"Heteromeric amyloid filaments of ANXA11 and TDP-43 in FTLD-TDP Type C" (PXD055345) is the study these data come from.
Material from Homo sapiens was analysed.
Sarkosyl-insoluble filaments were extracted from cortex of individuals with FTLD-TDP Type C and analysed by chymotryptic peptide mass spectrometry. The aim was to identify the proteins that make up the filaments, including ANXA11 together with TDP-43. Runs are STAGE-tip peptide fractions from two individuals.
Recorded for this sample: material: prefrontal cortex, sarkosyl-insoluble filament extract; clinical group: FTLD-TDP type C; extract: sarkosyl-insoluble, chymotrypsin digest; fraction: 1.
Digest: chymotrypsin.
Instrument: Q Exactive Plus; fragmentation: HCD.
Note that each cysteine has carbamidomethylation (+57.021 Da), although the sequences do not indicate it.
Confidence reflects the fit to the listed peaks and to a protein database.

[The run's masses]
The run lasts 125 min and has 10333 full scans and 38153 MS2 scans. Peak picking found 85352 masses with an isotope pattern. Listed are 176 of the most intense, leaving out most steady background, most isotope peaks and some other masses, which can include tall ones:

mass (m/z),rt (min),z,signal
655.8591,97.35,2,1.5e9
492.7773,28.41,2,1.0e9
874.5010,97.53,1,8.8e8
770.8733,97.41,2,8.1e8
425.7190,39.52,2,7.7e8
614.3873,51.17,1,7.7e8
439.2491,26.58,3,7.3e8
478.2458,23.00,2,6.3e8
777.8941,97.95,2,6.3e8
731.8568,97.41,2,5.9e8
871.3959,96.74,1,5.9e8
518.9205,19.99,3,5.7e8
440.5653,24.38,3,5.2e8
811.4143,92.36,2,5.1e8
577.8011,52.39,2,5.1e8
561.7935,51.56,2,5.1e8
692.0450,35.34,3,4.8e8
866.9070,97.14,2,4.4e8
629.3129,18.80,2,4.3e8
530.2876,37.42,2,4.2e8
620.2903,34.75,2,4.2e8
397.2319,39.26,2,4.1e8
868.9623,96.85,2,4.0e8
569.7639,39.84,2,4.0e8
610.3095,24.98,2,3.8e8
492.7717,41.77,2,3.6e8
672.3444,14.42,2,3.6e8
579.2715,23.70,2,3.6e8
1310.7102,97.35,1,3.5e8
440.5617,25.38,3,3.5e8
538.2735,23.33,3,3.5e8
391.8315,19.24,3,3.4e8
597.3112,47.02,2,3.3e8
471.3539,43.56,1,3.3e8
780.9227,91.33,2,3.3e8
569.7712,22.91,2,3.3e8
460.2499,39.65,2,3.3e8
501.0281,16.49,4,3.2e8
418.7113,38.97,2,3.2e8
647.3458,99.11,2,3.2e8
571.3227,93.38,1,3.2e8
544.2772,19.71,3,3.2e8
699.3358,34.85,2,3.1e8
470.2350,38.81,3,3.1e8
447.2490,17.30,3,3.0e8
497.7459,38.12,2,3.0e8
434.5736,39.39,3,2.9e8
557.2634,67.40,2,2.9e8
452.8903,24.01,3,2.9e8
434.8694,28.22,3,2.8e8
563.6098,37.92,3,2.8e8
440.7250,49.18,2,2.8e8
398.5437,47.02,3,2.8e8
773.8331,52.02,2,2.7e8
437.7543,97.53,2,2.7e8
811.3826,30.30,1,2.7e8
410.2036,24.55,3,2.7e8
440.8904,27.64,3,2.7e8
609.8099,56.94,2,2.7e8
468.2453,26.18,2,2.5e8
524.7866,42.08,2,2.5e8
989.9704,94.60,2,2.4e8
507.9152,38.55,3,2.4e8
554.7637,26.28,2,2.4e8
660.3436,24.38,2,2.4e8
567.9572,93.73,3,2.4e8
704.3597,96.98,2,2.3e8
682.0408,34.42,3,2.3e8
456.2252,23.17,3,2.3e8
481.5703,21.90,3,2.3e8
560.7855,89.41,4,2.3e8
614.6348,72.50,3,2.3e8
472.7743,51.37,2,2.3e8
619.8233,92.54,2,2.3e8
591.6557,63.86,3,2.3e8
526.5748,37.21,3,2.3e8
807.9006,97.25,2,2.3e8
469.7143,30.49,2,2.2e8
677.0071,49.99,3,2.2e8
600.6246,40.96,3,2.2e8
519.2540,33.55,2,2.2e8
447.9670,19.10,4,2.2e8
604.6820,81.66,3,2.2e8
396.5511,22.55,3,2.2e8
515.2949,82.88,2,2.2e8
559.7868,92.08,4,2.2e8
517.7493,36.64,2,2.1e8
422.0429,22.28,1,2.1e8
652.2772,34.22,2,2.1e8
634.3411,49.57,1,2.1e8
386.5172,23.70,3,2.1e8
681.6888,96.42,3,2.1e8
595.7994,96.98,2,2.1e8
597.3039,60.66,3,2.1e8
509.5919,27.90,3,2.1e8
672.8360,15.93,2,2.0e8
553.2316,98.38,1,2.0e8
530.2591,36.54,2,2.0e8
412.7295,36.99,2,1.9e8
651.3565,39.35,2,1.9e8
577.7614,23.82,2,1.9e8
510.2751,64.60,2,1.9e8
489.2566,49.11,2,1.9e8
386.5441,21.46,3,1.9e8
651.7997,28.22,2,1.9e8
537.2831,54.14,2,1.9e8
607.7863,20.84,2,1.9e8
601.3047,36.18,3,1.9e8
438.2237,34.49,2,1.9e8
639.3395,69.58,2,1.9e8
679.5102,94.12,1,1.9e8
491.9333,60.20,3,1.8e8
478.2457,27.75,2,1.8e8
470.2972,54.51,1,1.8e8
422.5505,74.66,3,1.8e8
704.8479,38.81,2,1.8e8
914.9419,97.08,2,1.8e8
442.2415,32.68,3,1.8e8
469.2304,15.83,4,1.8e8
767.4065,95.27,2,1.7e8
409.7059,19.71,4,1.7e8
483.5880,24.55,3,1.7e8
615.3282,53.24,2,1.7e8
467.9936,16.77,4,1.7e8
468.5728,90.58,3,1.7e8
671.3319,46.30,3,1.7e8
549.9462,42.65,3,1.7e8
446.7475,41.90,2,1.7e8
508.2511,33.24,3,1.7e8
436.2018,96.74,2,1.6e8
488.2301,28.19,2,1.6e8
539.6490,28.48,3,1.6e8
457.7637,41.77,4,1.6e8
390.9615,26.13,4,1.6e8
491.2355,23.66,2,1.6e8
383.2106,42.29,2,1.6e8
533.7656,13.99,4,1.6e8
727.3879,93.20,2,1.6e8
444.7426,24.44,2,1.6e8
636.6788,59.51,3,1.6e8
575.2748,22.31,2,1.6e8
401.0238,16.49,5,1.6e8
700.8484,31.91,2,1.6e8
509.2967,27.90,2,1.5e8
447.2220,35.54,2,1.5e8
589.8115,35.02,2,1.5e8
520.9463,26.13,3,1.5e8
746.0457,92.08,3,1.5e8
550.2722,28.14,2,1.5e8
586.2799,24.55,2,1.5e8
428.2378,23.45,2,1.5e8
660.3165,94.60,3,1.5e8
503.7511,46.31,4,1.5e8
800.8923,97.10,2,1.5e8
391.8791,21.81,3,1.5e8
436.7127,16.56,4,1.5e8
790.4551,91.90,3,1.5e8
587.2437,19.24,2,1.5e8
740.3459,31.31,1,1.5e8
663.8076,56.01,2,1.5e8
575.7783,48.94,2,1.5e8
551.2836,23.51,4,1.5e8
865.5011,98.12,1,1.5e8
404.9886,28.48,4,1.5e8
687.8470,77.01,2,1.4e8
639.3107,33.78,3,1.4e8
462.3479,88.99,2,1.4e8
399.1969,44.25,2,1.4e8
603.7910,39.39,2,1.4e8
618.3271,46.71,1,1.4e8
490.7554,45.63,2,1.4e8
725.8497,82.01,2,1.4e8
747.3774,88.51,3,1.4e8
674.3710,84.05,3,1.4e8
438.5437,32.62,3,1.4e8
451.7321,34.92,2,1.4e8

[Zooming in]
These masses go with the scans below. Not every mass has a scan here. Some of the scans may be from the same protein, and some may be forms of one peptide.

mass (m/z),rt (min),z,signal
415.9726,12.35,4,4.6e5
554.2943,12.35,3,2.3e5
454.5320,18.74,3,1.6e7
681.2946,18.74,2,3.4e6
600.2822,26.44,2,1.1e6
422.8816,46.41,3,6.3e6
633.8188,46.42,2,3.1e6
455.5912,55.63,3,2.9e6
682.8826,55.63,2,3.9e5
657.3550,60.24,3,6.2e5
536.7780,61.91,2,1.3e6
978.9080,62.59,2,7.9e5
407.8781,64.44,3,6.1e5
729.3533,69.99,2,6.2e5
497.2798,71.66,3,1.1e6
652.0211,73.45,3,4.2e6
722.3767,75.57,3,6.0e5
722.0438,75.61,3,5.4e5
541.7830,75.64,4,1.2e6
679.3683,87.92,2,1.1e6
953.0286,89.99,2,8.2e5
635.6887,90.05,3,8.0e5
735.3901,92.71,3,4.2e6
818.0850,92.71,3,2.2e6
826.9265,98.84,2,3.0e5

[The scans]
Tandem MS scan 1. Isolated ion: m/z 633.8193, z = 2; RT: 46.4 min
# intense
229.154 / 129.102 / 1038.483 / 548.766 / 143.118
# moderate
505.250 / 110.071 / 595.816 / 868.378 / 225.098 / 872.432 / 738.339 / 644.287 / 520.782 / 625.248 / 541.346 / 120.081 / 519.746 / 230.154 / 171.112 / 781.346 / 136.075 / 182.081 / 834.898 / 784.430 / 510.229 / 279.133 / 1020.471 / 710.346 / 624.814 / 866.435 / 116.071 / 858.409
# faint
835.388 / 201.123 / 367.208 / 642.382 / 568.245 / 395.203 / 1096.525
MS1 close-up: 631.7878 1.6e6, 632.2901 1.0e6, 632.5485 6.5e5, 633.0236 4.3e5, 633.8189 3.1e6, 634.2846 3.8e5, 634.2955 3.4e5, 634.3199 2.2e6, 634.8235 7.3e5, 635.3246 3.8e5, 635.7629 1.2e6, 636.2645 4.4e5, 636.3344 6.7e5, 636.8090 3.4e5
First choice: GISHDDLKGDPL
Est. probability: 0.99
Fragment annotation: [(229.154, "y2"), (642.382, "y6"), (872.432, "y8"), (505.250, "y9(2+)"), (1096.525, "y10"), (548.766, "y10(2+)"), (171.112, "b2"), (395.203, "b4"), (510.229, "b5"), (738.339, "b7"), (866.435, "b8"), (1038.483, "b10"), (519.746, "b10(2+)"), (1020.471, "b10-H2O"), (143.118, "a2"), (367.208, "a4"), (710.346, "a7"), (624.814, "precursor-H2O(2+)"), (201.123, "int IS"), (225.098, "int SH"), (110.071, "immonium H")]

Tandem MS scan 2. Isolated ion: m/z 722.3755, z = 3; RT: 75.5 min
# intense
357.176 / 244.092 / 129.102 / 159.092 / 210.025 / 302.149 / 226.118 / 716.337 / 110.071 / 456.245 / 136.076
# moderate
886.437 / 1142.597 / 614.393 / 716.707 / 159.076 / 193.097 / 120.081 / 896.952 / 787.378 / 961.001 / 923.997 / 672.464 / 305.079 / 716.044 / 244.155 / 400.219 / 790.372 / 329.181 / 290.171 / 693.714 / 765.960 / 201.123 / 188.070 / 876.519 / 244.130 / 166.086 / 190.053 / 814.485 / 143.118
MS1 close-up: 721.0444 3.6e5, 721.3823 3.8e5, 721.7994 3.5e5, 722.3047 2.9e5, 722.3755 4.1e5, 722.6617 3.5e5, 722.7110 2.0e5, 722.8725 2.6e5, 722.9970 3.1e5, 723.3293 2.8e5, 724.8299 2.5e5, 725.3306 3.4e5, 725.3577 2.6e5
First choice: DKKTGNFQVTELGRIASHY at M+1
Est. probability: 0.60
Fragment annotation: [(896.952, "y16(2+)"), (961.001, "y17(2+)"), (244.130, "b2"), (226.118, "b2-H2O"), (456.245, "b4-NH3"), (716.044, "precursor-H2O(3+)"), (110.071, "immonium H"), (120.081, "immonium F"), (136.076, "immonium Y")]

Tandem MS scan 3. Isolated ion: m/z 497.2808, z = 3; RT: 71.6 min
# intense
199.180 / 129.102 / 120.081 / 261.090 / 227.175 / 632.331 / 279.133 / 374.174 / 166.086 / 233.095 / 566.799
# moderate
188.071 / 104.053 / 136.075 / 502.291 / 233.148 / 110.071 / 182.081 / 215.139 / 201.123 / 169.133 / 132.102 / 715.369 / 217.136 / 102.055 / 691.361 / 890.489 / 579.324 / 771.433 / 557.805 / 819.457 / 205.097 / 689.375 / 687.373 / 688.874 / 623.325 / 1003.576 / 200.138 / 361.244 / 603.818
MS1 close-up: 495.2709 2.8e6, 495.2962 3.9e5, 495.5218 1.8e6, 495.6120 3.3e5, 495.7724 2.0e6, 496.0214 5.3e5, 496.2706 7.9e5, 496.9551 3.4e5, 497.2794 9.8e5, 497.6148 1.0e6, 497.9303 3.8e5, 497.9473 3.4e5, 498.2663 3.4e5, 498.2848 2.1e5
First choice: LLMELAKSQDKTL
Est. probability: 0.99
Fragment annotation: [(132.102, "y1"), (233.148, "y2"), (361.244, "y3"), (691.361, "y6"), (819.457, "y7"), (890.489, "y8"), (1003.576, "y9"), (502.291, "y9(2+)"), (632.331, "y11(2+)"), (688.874, "y12(2+)"), (227.175, "b2"), (215.139, "y2-H2O"), (557.805, "y10-H2O(2+)"), (623.325, "y11-H2O(2+)"), (199.180, "a2"), (200.138, "int AK"), (233.095, "int ME-CO"), (261.090, "int ME"), (374.174, "int LME"), (102.055, "immonium E"), (104.053, "immonium M"), (689.375, "y12(2+)+i")]

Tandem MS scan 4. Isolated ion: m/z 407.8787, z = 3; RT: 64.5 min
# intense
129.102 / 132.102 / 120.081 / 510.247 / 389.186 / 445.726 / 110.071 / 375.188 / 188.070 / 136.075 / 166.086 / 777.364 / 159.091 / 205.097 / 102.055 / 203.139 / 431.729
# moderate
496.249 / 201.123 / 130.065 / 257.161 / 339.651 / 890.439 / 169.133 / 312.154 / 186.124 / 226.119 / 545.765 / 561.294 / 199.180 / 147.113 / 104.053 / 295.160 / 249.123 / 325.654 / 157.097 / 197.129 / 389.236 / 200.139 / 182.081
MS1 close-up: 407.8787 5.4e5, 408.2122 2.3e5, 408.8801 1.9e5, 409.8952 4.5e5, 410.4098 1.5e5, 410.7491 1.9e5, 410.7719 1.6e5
First choice: HDDRGPVLEAL
Est. probability: 0.95
Fragment annotation: [(132.102, "y1"), (203.139, "y2"), (339.651, "b6(2+)"), (777.364, "b7"), (389.186, "b7(2+)"), (890.439, "b8"), (445.726, "b8(2+)"), (510.247, "b9(2+)"), (545.765, "b10(2+)"), (102.055, "immonium E"), (110.071, "immonium H")]

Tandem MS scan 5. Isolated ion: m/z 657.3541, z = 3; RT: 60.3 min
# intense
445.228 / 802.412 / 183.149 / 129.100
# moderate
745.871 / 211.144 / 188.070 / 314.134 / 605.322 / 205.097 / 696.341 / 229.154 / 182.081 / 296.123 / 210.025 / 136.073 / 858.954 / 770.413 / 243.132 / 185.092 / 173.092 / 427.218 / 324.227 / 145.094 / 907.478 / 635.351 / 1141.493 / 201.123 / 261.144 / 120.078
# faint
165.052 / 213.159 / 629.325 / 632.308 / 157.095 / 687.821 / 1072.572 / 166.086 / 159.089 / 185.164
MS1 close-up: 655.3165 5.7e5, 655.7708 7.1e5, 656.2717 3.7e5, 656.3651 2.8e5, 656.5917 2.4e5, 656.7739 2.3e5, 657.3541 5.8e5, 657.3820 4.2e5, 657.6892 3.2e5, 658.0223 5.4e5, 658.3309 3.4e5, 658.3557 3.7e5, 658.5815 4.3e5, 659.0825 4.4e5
First choice: GVPIIVQASQAEKNRAAAM[+15.9949]
Est. probability: 0.90
Fragment annotation: [(632.308, "y12(2+)"), (696.341, "y13(2+)"), (745.871, "y14(2+)"), (802.412, "y15(2+)"), (858.954, "y16(2+)"), (907.478, "y17(2+)"), (605.322, "y17(3+)"), (157.095, "b2"), (173.092, "y2-CH4SO"), (687.821, "y13-NH3(2+)"), (770.413, "y15-CH4SO(2+)"), (129.100, "a2"), (324.227, "int PII")]

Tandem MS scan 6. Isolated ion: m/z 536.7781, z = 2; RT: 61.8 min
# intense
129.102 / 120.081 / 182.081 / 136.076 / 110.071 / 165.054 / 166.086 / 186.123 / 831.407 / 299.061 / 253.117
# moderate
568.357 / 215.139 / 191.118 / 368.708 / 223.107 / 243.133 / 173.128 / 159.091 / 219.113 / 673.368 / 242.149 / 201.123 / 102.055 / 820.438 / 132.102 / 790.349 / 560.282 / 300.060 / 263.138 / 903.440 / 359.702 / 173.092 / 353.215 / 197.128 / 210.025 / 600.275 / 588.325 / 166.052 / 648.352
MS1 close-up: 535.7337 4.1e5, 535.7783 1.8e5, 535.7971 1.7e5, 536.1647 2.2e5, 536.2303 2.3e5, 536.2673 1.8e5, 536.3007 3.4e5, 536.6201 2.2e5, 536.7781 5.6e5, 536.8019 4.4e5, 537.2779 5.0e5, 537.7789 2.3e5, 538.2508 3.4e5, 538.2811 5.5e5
First choice: FAGKMITAAY
Est. probability: 0.90
Fragment annotation: [(182.081, "y1"), (253.117, "y2"), (219.113, "b2"), (648.352, "b6"), (820.438, "b8"), (191.118, "a2"), (120.081, "immonium F"), (136.076, "immonium Y")]

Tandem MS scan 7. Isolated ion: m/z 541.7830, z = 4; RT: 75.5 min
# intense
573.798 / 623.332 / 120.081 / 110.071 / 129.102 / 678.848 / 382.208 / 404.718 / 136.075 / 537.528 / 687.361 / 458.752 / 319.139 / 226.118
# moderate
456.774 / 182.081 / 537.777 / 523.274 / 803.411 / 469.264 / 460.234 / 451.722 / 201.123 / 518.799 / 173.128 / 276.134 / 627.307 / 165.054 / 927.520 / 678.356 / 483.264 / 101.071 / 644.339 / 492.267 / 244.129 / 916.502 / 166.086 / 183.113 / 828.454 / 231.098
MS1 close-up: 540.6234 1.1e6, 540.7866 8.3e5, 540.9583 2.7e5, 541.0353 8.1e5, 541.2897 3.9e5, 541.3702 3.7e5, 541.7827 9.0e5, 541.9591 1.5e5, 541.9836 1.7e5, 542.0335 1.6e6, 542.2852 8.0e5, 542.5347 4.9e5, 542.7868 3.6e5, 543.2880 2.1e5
First choice: DKKTGNFQVTELGRIASHY
Est. probability: 0.98
Fragment annotation: [(182.081, "y1"), (319.139, "y2"), (803.411, "y7"), (916.502, "y8"), (458.752, "y8(2+)"), (523.274, "y9(2+)"), (573.798, "y10(2+)"), (623.332, "y11(2+)"), (687.361, "y12(2+)"), (244.129, "b2"), (644.339, "b6"), (460.234, "b8(2+)"), (678.356, "y12-H2O(2+)"), (678.848, "y12-NH3(2+)"), (226.118, "b2-H2O"), (627.307, "b6-NH3"), (451.722, "b8-NH3(2+)"), (537.528, "precursor-NH3(4+)"), (173.128, "int VT-CO"), (183.113, "int VT-H2O"), (201.123, "int VT"), (231.098, "int TE"), (276.134, "int FQ"), (101.071, "immonium Q"), (110.071, "immonium H"), (120.081, "immonium F"), (136.075, "immonium Y"), (537.777, "precursor-NH3(4+)+i")]

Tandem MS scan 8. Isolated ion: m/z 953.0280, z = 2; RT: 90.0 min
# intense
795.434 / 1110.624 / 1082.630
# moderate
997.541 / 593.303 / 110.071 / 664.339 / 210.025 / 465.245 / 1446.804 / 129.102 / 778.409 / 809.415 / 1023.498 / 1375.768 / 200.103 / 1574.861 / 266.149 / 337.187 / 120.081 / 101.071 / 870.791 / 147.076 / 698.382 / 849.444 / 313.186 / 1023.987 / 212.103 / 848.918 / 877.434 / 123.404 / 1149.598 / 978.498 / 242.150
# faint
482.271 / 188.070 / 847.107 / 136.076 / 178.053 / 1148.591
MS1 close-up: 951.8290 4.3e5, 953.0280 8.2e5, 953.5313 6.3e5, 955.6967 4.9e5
First choice: ARLAEGTGLQIPPAAQQAL
Est. probability: 0.90
Fragment annotation: [(698.382, "y7"), (795.434, "y8"), (997.541, "b10"), (1110.624, "b11"), (1375.768, "b14"), (1446.804, "b15"), (1574.861, "b16"), (313.186, "y3-H2O"), (778.409, "y8-NH3"), (1082.630, "a11"), (200.103, "int AQ"), (242.150, "int LQ"), (266.149, "int PPA"), (337.187, "int PPAA"), (465.245, "int PPAAQ"), (593.303, "int PPAAQQ"), (101.071, "immonium Q")]

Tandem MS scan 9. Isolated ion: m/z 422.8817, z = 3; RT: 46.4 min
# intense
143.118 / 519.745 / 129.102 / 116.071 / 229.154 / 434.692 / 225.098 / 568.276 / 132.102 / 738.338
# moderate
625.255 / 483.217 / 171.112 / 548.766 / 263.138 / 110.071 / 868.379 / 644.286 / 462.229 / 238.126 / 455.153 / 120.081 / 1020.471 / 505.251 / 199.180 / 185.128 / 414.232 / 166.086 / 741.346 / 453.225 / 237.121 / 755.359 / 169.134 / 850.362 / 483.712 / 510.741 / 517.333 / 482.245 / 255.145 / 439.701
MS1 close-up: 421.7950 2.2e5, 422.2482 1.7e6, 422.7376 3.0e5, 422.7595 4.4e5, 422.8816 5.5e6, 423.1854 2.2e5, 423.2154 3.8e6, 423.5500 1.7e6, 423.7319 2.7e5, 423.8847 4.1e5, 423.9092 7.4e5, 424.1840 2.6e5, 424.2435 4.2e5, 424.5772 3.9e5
The same neutral mass as scan 1, in a different charge state and at about the same time. The peaks in common include that scan's b2, b7, b10(2+), y2, y9(2+) and y10(2+).
First choice: GISHDDLKGDPL
Est. probability: 0.99
Fragment annotation: [(132.102, "y1"), (229.154, "y2"), (505.251, "y9(2+)"), (548.766, "y10(2+)"), (171.112, "b2"), (625.255, "b6"), (738.338, "b7"), (462.229, "b9(2+)"), (519.745, "b10(2+)"), (568.276, "b11(2+)"), (453.225, "b9-H2O(2+)"), (1020.471, "b10-H2O"), (510.741, "b10-H2O(2+)"), (143.118, "a2"), (225.098, "int SH"), (414.232, "int DLKG"), (455.153, "int SHDD"), (110.071, "immonium H")]

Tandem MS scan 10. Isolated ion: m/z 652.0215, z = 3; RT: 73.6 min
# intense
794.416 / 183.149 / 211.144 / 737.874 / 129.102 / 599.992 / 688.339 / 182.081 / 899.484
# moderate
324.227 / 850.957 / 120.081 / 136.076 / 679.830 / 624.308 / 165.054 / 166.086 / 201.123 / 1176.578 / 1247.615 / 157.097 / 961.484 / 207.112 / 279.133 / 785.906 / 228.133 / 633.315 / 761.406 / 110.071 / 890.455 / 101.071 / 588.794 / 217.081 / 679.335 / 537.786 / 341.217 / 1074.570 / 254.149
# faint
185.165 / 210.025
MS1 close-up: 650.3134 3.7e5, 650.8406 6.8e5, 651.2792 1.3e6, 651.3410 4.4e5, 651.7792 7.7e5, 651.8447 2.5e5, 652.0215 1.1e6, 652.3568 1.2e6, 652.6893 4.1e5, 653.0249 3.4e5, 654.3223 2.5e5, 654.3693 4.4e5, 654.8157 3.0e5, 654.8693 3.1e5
Relative to scan 5, the neutral mass is about 16.00 Da lighter. Recurring here: scan 5's b2. Shifted by that mass, divided by the ion's charge: scan 5's y12(2+) to 624.308, y13(2+) to 688.339, y14(2+) to 737.874, y15(2+) to 794.416, y16(2+) to 850.957.
First choice: GVPIIVQASQAEKNRAAAM
Est. probability: 0.99
Fragment annotation: [(633.315, "y6"), (761.406, "y7"), (890.455, "y8"), (961.484, "y9"), (1176.578, "y11"), (588.794, "y11(2+)"), (1247.615, "y12"), (624.308, "y12(2+)"), (688.339, "y13(2+)"), (737.874, "y14(2+)"), (794.416, "y15(2+)"), (850.957, "y16(2+)"), (899.484, "y17(2+)"), (599.992, "y17(3+)"), (157.097, "b2"), (254.149, "b3"), (679.335, "y13-H2O(2+)"), (679.830, "y13-NH3(2+)"), (785.906, "y15-NH3(2+)"), (129.102, "a2"), (183.149, "int PI-CO"), (211.144, "int PI"), (228.133, "int VQ"), (324.227, "int PII"), (341.217, "int IVQ"), (101.071, "immonium Q")]

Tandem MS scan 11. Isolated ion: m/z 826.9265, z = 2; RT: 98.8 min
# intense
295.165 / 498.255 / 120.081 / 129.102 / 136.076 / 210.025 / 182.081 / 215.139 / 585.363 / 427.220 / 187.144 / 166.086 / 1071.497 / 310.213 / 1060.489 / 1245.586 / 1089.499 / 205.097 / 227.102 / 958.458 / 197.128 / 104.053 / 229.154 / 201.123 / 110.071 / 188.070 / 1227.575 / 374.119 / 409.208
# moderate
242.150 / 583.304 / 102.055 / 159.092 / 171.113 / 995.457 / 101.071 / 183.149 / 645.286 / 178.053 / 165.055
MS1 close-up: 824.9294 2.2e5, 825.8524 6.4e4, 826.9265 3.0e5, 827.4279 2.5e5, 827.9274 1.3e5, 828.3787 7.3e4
First choice: TLLSEGIDEMVGIIY
Est. probability: 0.90
Fragment annotation: [(182.081, "y1"), (295.165, "y2"), (215.139, "b2"), (958.458, "b9"), (1089.499, "b10"), (1245.586, "b12"), (197.128, "b2-H2O"), (310.213, "b3-H2O"), (583.304, "b6-H2O"), (1071.497, "b10-H2O"), (1227.575, "b12-H2O"), (187.144, "a2"), (171.113, "int GI"), (201.123, "int LS"), (102.055, "immonium E"), (104.053, "immonium M"), (136.076, "immonium Y")]

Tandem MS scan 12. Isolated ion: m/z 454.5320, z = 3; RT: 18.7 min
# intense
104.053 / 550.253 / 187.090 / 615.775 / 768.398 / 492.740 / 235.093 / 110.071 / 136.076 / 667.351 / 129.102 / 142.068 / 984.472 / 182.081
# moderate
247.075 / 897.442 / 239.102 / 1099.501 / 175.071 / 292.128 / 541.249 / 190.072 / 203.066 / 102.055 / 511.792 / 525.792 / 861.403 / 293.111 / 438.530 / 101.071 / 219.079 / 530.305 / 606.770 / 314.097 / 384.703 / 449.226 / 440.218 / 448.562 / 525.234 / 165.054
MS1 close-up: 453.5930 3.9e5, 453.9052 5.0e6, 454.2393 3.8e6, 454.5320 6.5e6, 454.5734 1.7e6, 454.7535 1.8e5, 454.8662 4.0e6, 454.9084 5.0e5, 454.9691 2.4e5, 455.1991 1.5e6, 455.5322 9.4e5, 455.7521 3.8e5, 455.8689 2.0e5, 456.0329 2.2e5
First choice: MMDSETGRSKGY
Est. probability: 0.99
Fragment annotation: [(182.081, "y1"), (239.102, "y2"), (667.351, "y6"), (768.398, "y7"), (384.703, "y7(2+)"), (897.442, "y8"), (449.226, "y8(2+)"), (984.472, "y9"), (492.740, "y9(2+)"), (1099.501, "y10"), (550.253, "y10(2+)"), (615.775, "y11(2+)"), (440.218, "y8-H2O(2+)"), (541.249, "y10-H2O(2+)"), (606.770, "y11-H2O(2+)"), (235.093, "a2"), (175.071, "int DS-CO"), (203.066, "int DS"), (219.079, "int MD-CO"), (247.075, "int MD"), (102.055, "immonium E"), (104.053, "immonium M"), (136.076, "immonium Y")]

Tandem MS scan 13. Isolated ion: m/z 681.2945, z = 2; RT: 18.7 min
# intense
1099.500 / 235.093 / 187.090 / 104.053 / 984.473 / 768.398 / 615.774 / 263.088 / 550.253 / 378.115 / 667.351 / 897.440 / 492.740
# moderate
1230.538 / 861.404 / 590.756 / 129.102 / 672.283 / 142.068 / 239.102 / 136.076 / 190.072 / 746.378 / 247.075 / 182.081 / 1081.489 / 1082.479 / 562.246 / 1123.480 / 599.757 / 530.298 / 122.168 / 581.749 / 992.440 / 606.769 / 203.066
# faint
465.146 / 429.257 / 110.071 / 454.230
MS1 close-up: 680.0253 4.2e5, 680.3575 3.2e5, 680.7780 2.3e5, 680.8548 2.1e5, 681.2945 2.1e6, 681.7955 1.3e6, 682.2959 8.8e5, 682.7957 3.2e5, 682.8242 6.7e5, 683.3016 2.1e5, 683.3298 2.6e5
The same neutral mass as scan 12, in a different charge state and at about the same time. The peaks in common include that scan's y6, y7, y8, y9, y9(2+), y10, y10(2+) and y11(2+).
First choice: MMDSETGRSKGY
Est. probability: 0.99
Fragment annotation: [(182.081, "y1"), (239.102, "y2"), (454.230, "y4"), (667.351, "y6"), (768.398, "y7"), (897.440, "y8"), (984.473, "y9"), (492.740, "y9(2+)"), (1099.500, "y10"), (550.253, "y10(2+)"), (1230.538, "y11"), (615.774, "y11(2+)"), (263.088, "b2"), (378.115, "b3"), (465.146, "b4"), (1123.480, "b10"), (562.246, "b10(2+)"), (590.756, "b11(2+)"), (1081.489, "y10-H2O"), (1082.479, "y10-NH3"), (606.769, "y11-H2O(2+)"), (581.749, "b11-H2O(2+)"), (235.093, "a2"), (672.283, "precursor-H2O(2+)"), (203.066, "int DS"), (247.075, "int MD"), (429.257, "int GRSK"), (104.053, "immonium M"), (136.076, "immonium Y")]

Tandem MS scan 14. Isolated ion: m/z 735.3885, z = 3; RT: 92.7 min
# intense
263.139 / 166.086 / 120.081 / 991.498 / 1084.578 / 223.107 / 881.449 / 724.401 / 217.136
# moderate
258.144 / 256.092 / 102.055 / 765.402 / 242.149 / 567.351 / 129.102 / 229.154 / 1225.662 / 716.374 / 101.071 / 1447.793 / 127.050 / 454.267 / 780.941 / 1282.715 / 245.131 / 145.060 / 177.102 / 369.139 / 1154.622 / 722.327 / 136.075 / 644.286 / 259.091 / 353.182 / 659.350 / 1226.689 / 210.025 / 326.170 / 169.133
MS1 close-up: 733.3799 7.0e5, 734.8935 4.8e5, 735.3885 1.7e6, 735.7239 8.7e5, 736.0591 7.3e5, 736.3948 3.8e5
First choice: GSEEQLLPVEKLPKYAQAGF
Est. probability: 0.90
Fragment annotation: [(166.086, "y1"), (223.107, "y2"), (881.449, "y8"), (1447.793, "y13"), (724.401, "y13(2+)"), (780.941, "y14(2+)"), (145.060, "b2"), (644.286, "b6"), (127.050, "b2-H2O"), (256.092, "b3-H2O"), (326.170, "int PVE"), (454.267, "int PVEK"), (567.351, "int PVEKL"), (659.350, "int PKYAQA"), (101.071, "immonium Q"), (102.055, "immonium E"), (120.081, "immonium F"), (136.075, "immonium Y")]

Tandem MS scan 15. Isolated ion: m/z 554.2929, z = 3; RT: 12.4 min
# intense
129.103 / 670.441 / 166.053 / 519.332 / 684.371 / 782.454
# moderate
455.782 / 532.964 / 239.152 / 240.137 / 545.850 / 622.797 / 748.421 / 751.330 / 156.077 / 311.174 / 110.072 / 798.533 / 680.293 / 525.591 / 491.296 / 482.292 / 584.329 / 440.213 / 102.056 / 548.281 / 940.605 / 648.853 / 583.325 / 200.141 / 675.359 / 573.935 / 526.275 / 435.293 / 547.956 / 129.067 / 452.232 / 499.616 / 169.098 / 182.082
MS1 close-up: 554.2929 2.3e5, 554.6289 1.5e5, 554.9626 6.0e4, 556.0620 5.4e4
First choice: VRPTEAKKAADEAKM[+15.9949]
Est. probability: 0.99
Fragment annotation: [(166.053, "y1"), (680.293, "y6"), (751.330, "y7"), (440.213, "y8(2+)"), (583.325, "b5"), (782.454, "b7"), (455.782, "b8(2+)"), (491.296, "b9(2+)"), (584.329, "b11(2+)"), (648.853, "b12(2+)"), (684.371, "b13(2+)"), (748.421, "b14(2+)"), (239.152, "b2-NH3"), (482.292, "b9-H2O(2+)"), (675.359, "b13-H2O(2+)"), (532.964, "precursor-CH4SO(3+)"), (548.281, "precursor-H2O(3+)"), (102.056, "immonium E")]

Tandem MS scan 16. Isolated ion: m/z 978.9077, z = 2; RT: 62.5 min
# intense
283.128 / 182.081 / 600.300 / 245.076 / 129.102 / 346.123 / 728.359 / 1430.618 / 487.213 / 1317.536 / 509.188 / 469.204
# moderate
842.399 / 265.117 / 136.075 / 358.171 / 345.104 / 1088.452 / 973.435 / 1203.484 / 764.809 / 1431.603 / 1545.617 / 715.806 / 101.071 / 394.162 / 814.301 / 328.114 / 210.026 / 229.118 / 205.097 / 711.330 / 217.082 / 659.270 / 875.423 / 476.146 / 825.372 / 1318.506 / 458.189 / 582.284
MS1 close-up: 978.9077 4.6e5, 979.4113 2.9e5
First choice: GGDKEIQNMDDNIDETY
Est. probability: 0.99
Fragment annotation: [(182.081, "y1"), (283.128, "y2"), (358.171, "b4"), (487.213, "b5"), (600.300, "b6"), (728.359, "b7"), (842.399, "b8"), (973.435, "b9"), (1203.484, "b11"), (1317.536, "b12"), (659.270, "b12(2+)"), (1430.618, "b13"), (715.806, "b13(2+)"), (265.117, "y2-H2O"), (394.162, "y3-H2O"), (509.188, "y4-H2O"), (469.204, "b5-H2O"), (582.284, "b6-H2O"), (711.330, "b7-NH3"), (825.372, "b8-NH3"), (764.809, "b14-NH3(2+)"), (217.082, "int DE-CO"), (229.118, "int ID"), (245.076, "int DE"), (328.114, "int DET-H2O"), (345.104, "int DDN"), (346.123, "int DET"), (458.189, "int DDNI"), (476.146, "int NMDD"), (101.071, "immonium Q"), (136.075, "immonium Y")]

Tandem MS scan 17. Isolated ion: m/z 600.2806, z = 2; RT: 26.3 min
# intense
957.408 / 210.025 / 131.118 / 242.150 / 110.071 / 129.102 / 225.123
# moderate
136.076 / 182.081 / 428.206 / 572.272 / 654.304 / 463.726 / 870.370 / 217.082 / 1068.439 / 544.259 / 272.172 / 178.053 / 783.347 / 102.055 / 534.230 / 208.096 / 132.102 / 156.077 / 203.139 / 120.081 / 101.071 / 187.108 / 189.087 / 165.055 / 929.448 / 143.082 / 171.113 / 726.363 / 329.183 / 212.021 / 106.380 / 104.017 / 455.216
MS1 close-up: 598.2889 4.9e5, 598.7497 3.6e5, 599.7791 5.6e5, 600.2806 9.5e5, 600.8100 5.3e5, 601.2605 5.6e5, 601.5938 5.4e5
First choice: LQSSEGRCVY at M+1
Est. probability: 0.99
Fragment annotation: [(182.081, "y1"), (654.304, "y5"), (783.347, "y6"), (870.370, "y7"), (957.408, "y8"), (242.150, "b2"), (329.183, "b3"), (1068.439, "y9-NH3"), (534.230, "y9-H2O(2+)"), (225.123, "b2-NH3"), (189.087, "int SE-CO"), (217.082, "int SE"), (101.071, "immonium Q"), (102.055, "immonium E"), (136.076, "immonium Y")]

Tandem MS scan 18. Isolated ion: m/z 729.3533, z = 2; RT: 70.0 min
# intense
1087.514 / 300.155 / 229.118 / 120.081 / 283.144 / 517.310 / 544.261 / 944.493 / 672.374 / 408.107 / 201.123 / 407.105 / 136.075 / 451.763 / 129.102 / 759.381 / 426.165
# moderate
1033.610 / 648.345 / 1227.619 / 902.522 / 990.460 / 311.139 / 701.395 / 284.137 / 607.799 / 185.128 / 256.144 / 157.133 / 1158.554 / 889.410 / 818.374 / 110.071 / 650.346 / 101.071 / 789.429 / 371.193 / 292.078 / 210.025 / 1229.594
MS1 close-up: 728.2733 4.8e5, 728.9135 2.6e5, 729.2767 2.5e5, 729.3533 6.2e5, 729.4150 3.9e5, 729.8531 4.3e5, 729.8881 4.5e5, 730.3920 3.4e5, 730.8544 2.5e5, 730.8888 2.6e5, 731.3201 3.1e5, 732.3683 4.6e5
First choice: DLAAPTAEEAQRW
Est. probability: 0.99
Fragment annotation: [(818.374, "y6"), (889.410, "y7"), (990.460, "y8"), (1087.514, "y9"), (544.261, "y9(2+)"), (1158.554, "y10"), (1229.594, "y11"), (229.118, "b2"), (300.155, "b3"), (371.193, "b4"), (201.123, "a2"), (101.071, "immonium Q")]

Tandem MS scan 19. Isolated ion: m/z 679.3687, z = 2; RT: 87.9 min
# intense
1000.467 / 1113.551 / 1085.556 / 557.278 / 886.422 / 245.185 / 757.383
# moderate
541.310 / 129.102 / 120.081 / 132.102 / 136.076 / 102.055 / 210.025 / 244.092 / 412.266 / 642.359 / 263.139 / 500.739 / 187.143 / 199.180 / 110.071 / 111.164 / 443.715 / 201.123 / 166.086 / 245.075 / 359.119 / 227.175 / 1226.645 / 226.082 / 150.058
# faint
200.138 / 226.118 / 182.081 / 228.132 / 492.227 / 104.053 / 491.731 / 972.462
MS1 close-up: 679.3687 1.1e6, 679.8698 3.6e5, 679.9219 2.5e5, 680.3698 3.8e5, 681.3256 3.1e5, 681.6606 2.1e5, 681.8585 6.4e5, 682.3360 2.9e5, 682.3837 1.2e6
First choice: RAALETDENLLL
Est. probability: 0.99
Fragment annotation: [(132.102, "y1"), (245.185, "y2"), (412.266, "b4"), (541.310, "b5"), (642.359, "b6"), (757.383, "b7"), (886.422, "b8"), (443.715, "b8(2+)"), (1000.467, "b9"), (500.739, "b9(2+)"), (1113.551, "b10"), (557.278, "b10(2+)"), (1226.645, "b11"), (227.175, "y2-H2O"), (491.731, "b9-H2O(2+)"), (492.227, "b9-NH3(2+)"), (1085.556, "a10"), (200.138, "int NL-CO"), (226.082, "int EN-H2O"), (228.132, "int NL"), (244.092, "int EN"), (245.075, "int DE"), (359.119, "int DEN"), (102.055, "immonium E")]

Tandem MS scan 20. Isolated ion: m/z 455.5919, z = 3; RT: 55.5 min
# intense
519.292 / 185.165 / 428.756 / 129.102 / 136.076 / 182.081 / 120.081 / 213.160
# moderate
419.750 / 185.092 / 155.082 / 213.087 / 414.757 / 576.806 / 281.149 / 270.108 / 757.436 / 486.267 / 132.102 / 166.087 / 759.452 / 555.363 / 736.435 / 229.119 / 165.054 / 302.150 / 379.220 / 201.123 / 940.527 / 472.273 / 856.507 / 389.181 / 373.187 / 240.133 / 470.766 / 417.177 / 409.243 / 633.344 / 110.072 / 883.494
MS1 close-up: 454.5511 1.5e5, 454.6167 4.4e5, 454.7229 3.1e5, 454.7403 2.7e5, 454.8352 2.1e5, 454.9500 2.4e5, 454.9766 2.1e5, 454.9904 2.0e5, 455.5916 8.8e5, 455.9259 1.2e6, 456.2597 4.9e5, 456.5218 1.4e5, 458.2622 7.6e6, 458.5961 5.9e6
First choice: VIDPGFAKQKVY
Est. probability: 0.99
Fragment annotation: [(182.081, "y1"), (281.149, "y2"), (409.243, "y3"), (736.435, "y6"), (940.527, "y8"), (470.766, "y8(2+)"), (519.292, "y9(2+)"), (576.806, "y10(2+)"), (633.344, "y11(2+)"), (213.160, "b2"), (185.165, "a2"), (155.082, "int PG"), (185.092, "int DP-CO"), (201.123, "int ID-CO"), (213.087, "int DP"), (229.119, "int ID"), (270.108, "int DPG"), (302.150, "int PGF"), (373.187, "int PGFA"), (417.177, "int DPGF"), (120.081, "immonium F"), (136.076, "immonium Y")]

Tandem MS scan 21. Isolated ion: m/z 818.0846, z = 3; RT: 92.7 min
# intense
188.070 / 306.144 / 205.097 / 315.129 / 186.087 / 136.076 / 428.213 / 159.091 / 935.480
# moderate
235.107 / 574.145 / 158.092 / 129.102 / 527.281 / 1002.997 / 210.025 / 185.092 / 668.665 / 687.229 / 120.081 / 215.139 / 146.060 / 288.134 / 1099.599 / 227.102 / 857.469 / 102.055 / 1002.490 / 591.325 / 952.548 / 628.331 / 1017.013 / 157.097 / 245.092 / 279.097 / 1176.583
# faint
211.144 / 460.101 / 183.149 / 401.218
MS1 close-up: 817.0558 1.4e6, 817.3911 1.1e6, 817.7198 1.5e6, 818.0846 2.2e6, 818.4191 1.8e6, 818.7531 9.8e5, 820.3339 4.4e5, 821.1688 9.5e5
First choice: NAEIVTKTIENKQDAVDYLTW at M+1
Est. probability: 0.99
Fragment annotation: [(205.097, "y1"), (306.144, "y2"), (186.087, "b2"), (315.129, "b3"), (428.213, "b4"), (527.281, "b5"), (628.331, "b6"), (857.469, "b8"), (1099.599, "b10"), (935.480, "b17(2+)"), (1017.013, "b18(2+)"), (288.134, "y2-H2O"), (401.218, "y3-H2O"), (952.548, "b9-H2O"), (158.092, "a2"), (215.139, "int TI"), (279.097, "int DY"), (102.055, "immonium E"), (136.076, "immonium Y"), (159.091, "immonium W")]

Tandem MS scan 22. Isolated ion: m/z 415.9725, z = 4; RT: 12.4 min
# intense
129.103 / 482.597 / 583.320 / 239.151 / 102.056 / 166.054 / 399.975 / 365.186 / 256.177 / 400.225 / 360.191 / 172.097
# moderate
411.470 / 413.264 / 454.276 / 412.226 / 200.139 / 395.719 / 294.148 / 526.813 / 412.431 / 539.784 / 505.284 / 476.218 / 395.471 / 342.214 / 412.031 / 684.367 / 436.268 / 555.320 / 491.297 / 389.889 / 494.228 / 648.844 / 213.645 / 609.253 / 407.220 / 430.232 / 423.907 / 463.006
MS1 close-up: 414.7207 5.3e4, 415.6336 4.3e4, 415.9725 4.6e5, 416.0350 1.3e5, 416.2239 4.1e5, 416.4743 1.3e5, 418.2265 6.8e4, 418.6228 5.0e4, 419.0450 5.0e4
The same neutral mass as scan 15, at another charge and at about the same time. Recurring here: scan 15's b5, b9(2+), b12(2+), b13(2+) and y1.
First choice: VRPTEAKKAADEAKM[+15.9949]
Est. probability: 0.99
Fragment annotation: [(166.054, "y1"), (294.148, "y2"), (365.186, "y3"), (494.228, "y4"), (609.253, "y5"), (539.784, "y10(2+)"), (360.191, "y10(3+)"), (256.177, "b2"), (454.276, "b4"), (583.320, "b5"), (491.297, "b9(2+)"), (526.813, "b10(2+)"), (389.889, "b11(3+)"), (648.844, "b12(2+)"), (684.367, "b13(2+)"), (430.232, "y4-CH4SO"), (476.218, "y4-H2O"), (239.151, "b2-NH3"), (436.268, "b4-H2O"), (399.975, "precursor-CH4SO(4+)"), (411.470, "precursor-H2O(4+)"), (200.139, "int AK"), (102.056, "immonium E"), (400.225, "precursor-CH4SO(4+)+i")]

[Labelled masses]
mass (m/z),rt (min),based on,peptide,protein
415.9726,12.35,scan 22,VRPTEAKKAADEAKM[+15.9949],DHX15
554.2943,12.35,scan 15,VRPTEAKKAADEAKM[+15.9949],DHX15
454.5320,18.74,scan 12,MMDSETGRSKGY,RBM39
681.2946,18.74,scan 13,MMDSETGRSKGY,RBM39
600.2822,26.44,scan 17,LQSSEGRCVY at M+1,SNRNP200
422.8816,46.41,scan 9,GISHDDLKGDPL,SNRNP200
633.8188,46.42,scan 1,GISHDDLKGDPL,SNRNP200
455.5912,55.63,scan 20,VIDPGFAKQKVY,DHX15
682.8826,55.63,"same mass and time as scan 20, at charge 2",VIDPGFAKQKVY,DHX15
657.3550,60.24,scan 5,GVPIIVQASQAEKNRAAAM[+15.9949],RBM39
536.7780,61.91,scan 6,FAGKMITAAY,RBM39
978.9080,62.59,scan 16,GGDKEIQNMDDNIDETY,SNRNP200
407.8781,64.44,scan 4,HDDRGPVLEAL,SNRNP200
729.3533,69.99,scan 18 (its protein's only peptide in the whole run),DLAAPTAEEAQRW,PLCD3 (rests on one peptide)
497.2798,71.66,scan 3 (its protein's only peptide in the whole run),LLMELAKSQDKTL,MGLL (rests on one peptide)
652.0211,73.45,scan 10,GVPIIVQASQAEKNRAAAM,RBM39
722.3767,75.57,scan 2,DKKTGNFQVTELGRIASHY at M+1 (uncertain),"SNRNP200, if the peptide is right"
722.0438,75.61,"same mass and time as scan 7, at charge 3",DKKTGNFQVTELGRIASHY,SNRNP200
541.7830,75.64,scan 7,DKKTGNFQVTELGRIASHY,SNRNP200
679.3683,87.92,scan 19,RAALETDENLLL,SNRNP200
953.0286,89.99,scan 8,ARLAEGTGLQIPPAAQQAL,RBM39
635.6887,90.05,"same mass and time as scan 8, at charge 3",ARLAEGTGLQIPPAAQQAL,RBM39
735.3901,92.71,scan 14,GSEEQLLPVEKLPKYAQAGF,SNRNP200
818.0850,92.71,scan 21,NAEIVTKTIENKQDAVDYLTW at M+1,SNRNP200
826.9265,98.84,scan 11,TLLSEGIDEMVGIIY,SNRNP200

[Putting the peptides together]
- Scans 1, 4, 7, 9, 11, 14, 16, 17, 19 and 21: 9 peptides of U5 small nuclear ribonucleoprotein 200 kDa helicase (SNRNP200, O75643). These scans cover residues 88-102, 183-199, 456-475, 490-501, 621-631, 937-948, 973-991, 1369-1378 and 1737-1757 of its 2136 residues. Scan 2 may belong here too.
- Scans 5, 6, 8, 10, 12 and 13: 4 peptides of RNA-binding protein 39 (RBM39, Q14498). These scans cover residues 220-238, 282-293, 361-379 and 496-505 of its 530 residues.
- Scans 15, 20 and 22: 2 peptides of ATP-dependent RNA helicase DHX15 (DHX15, O43143). These scans cover residues 436-447 and 601-615 of its 795 residues.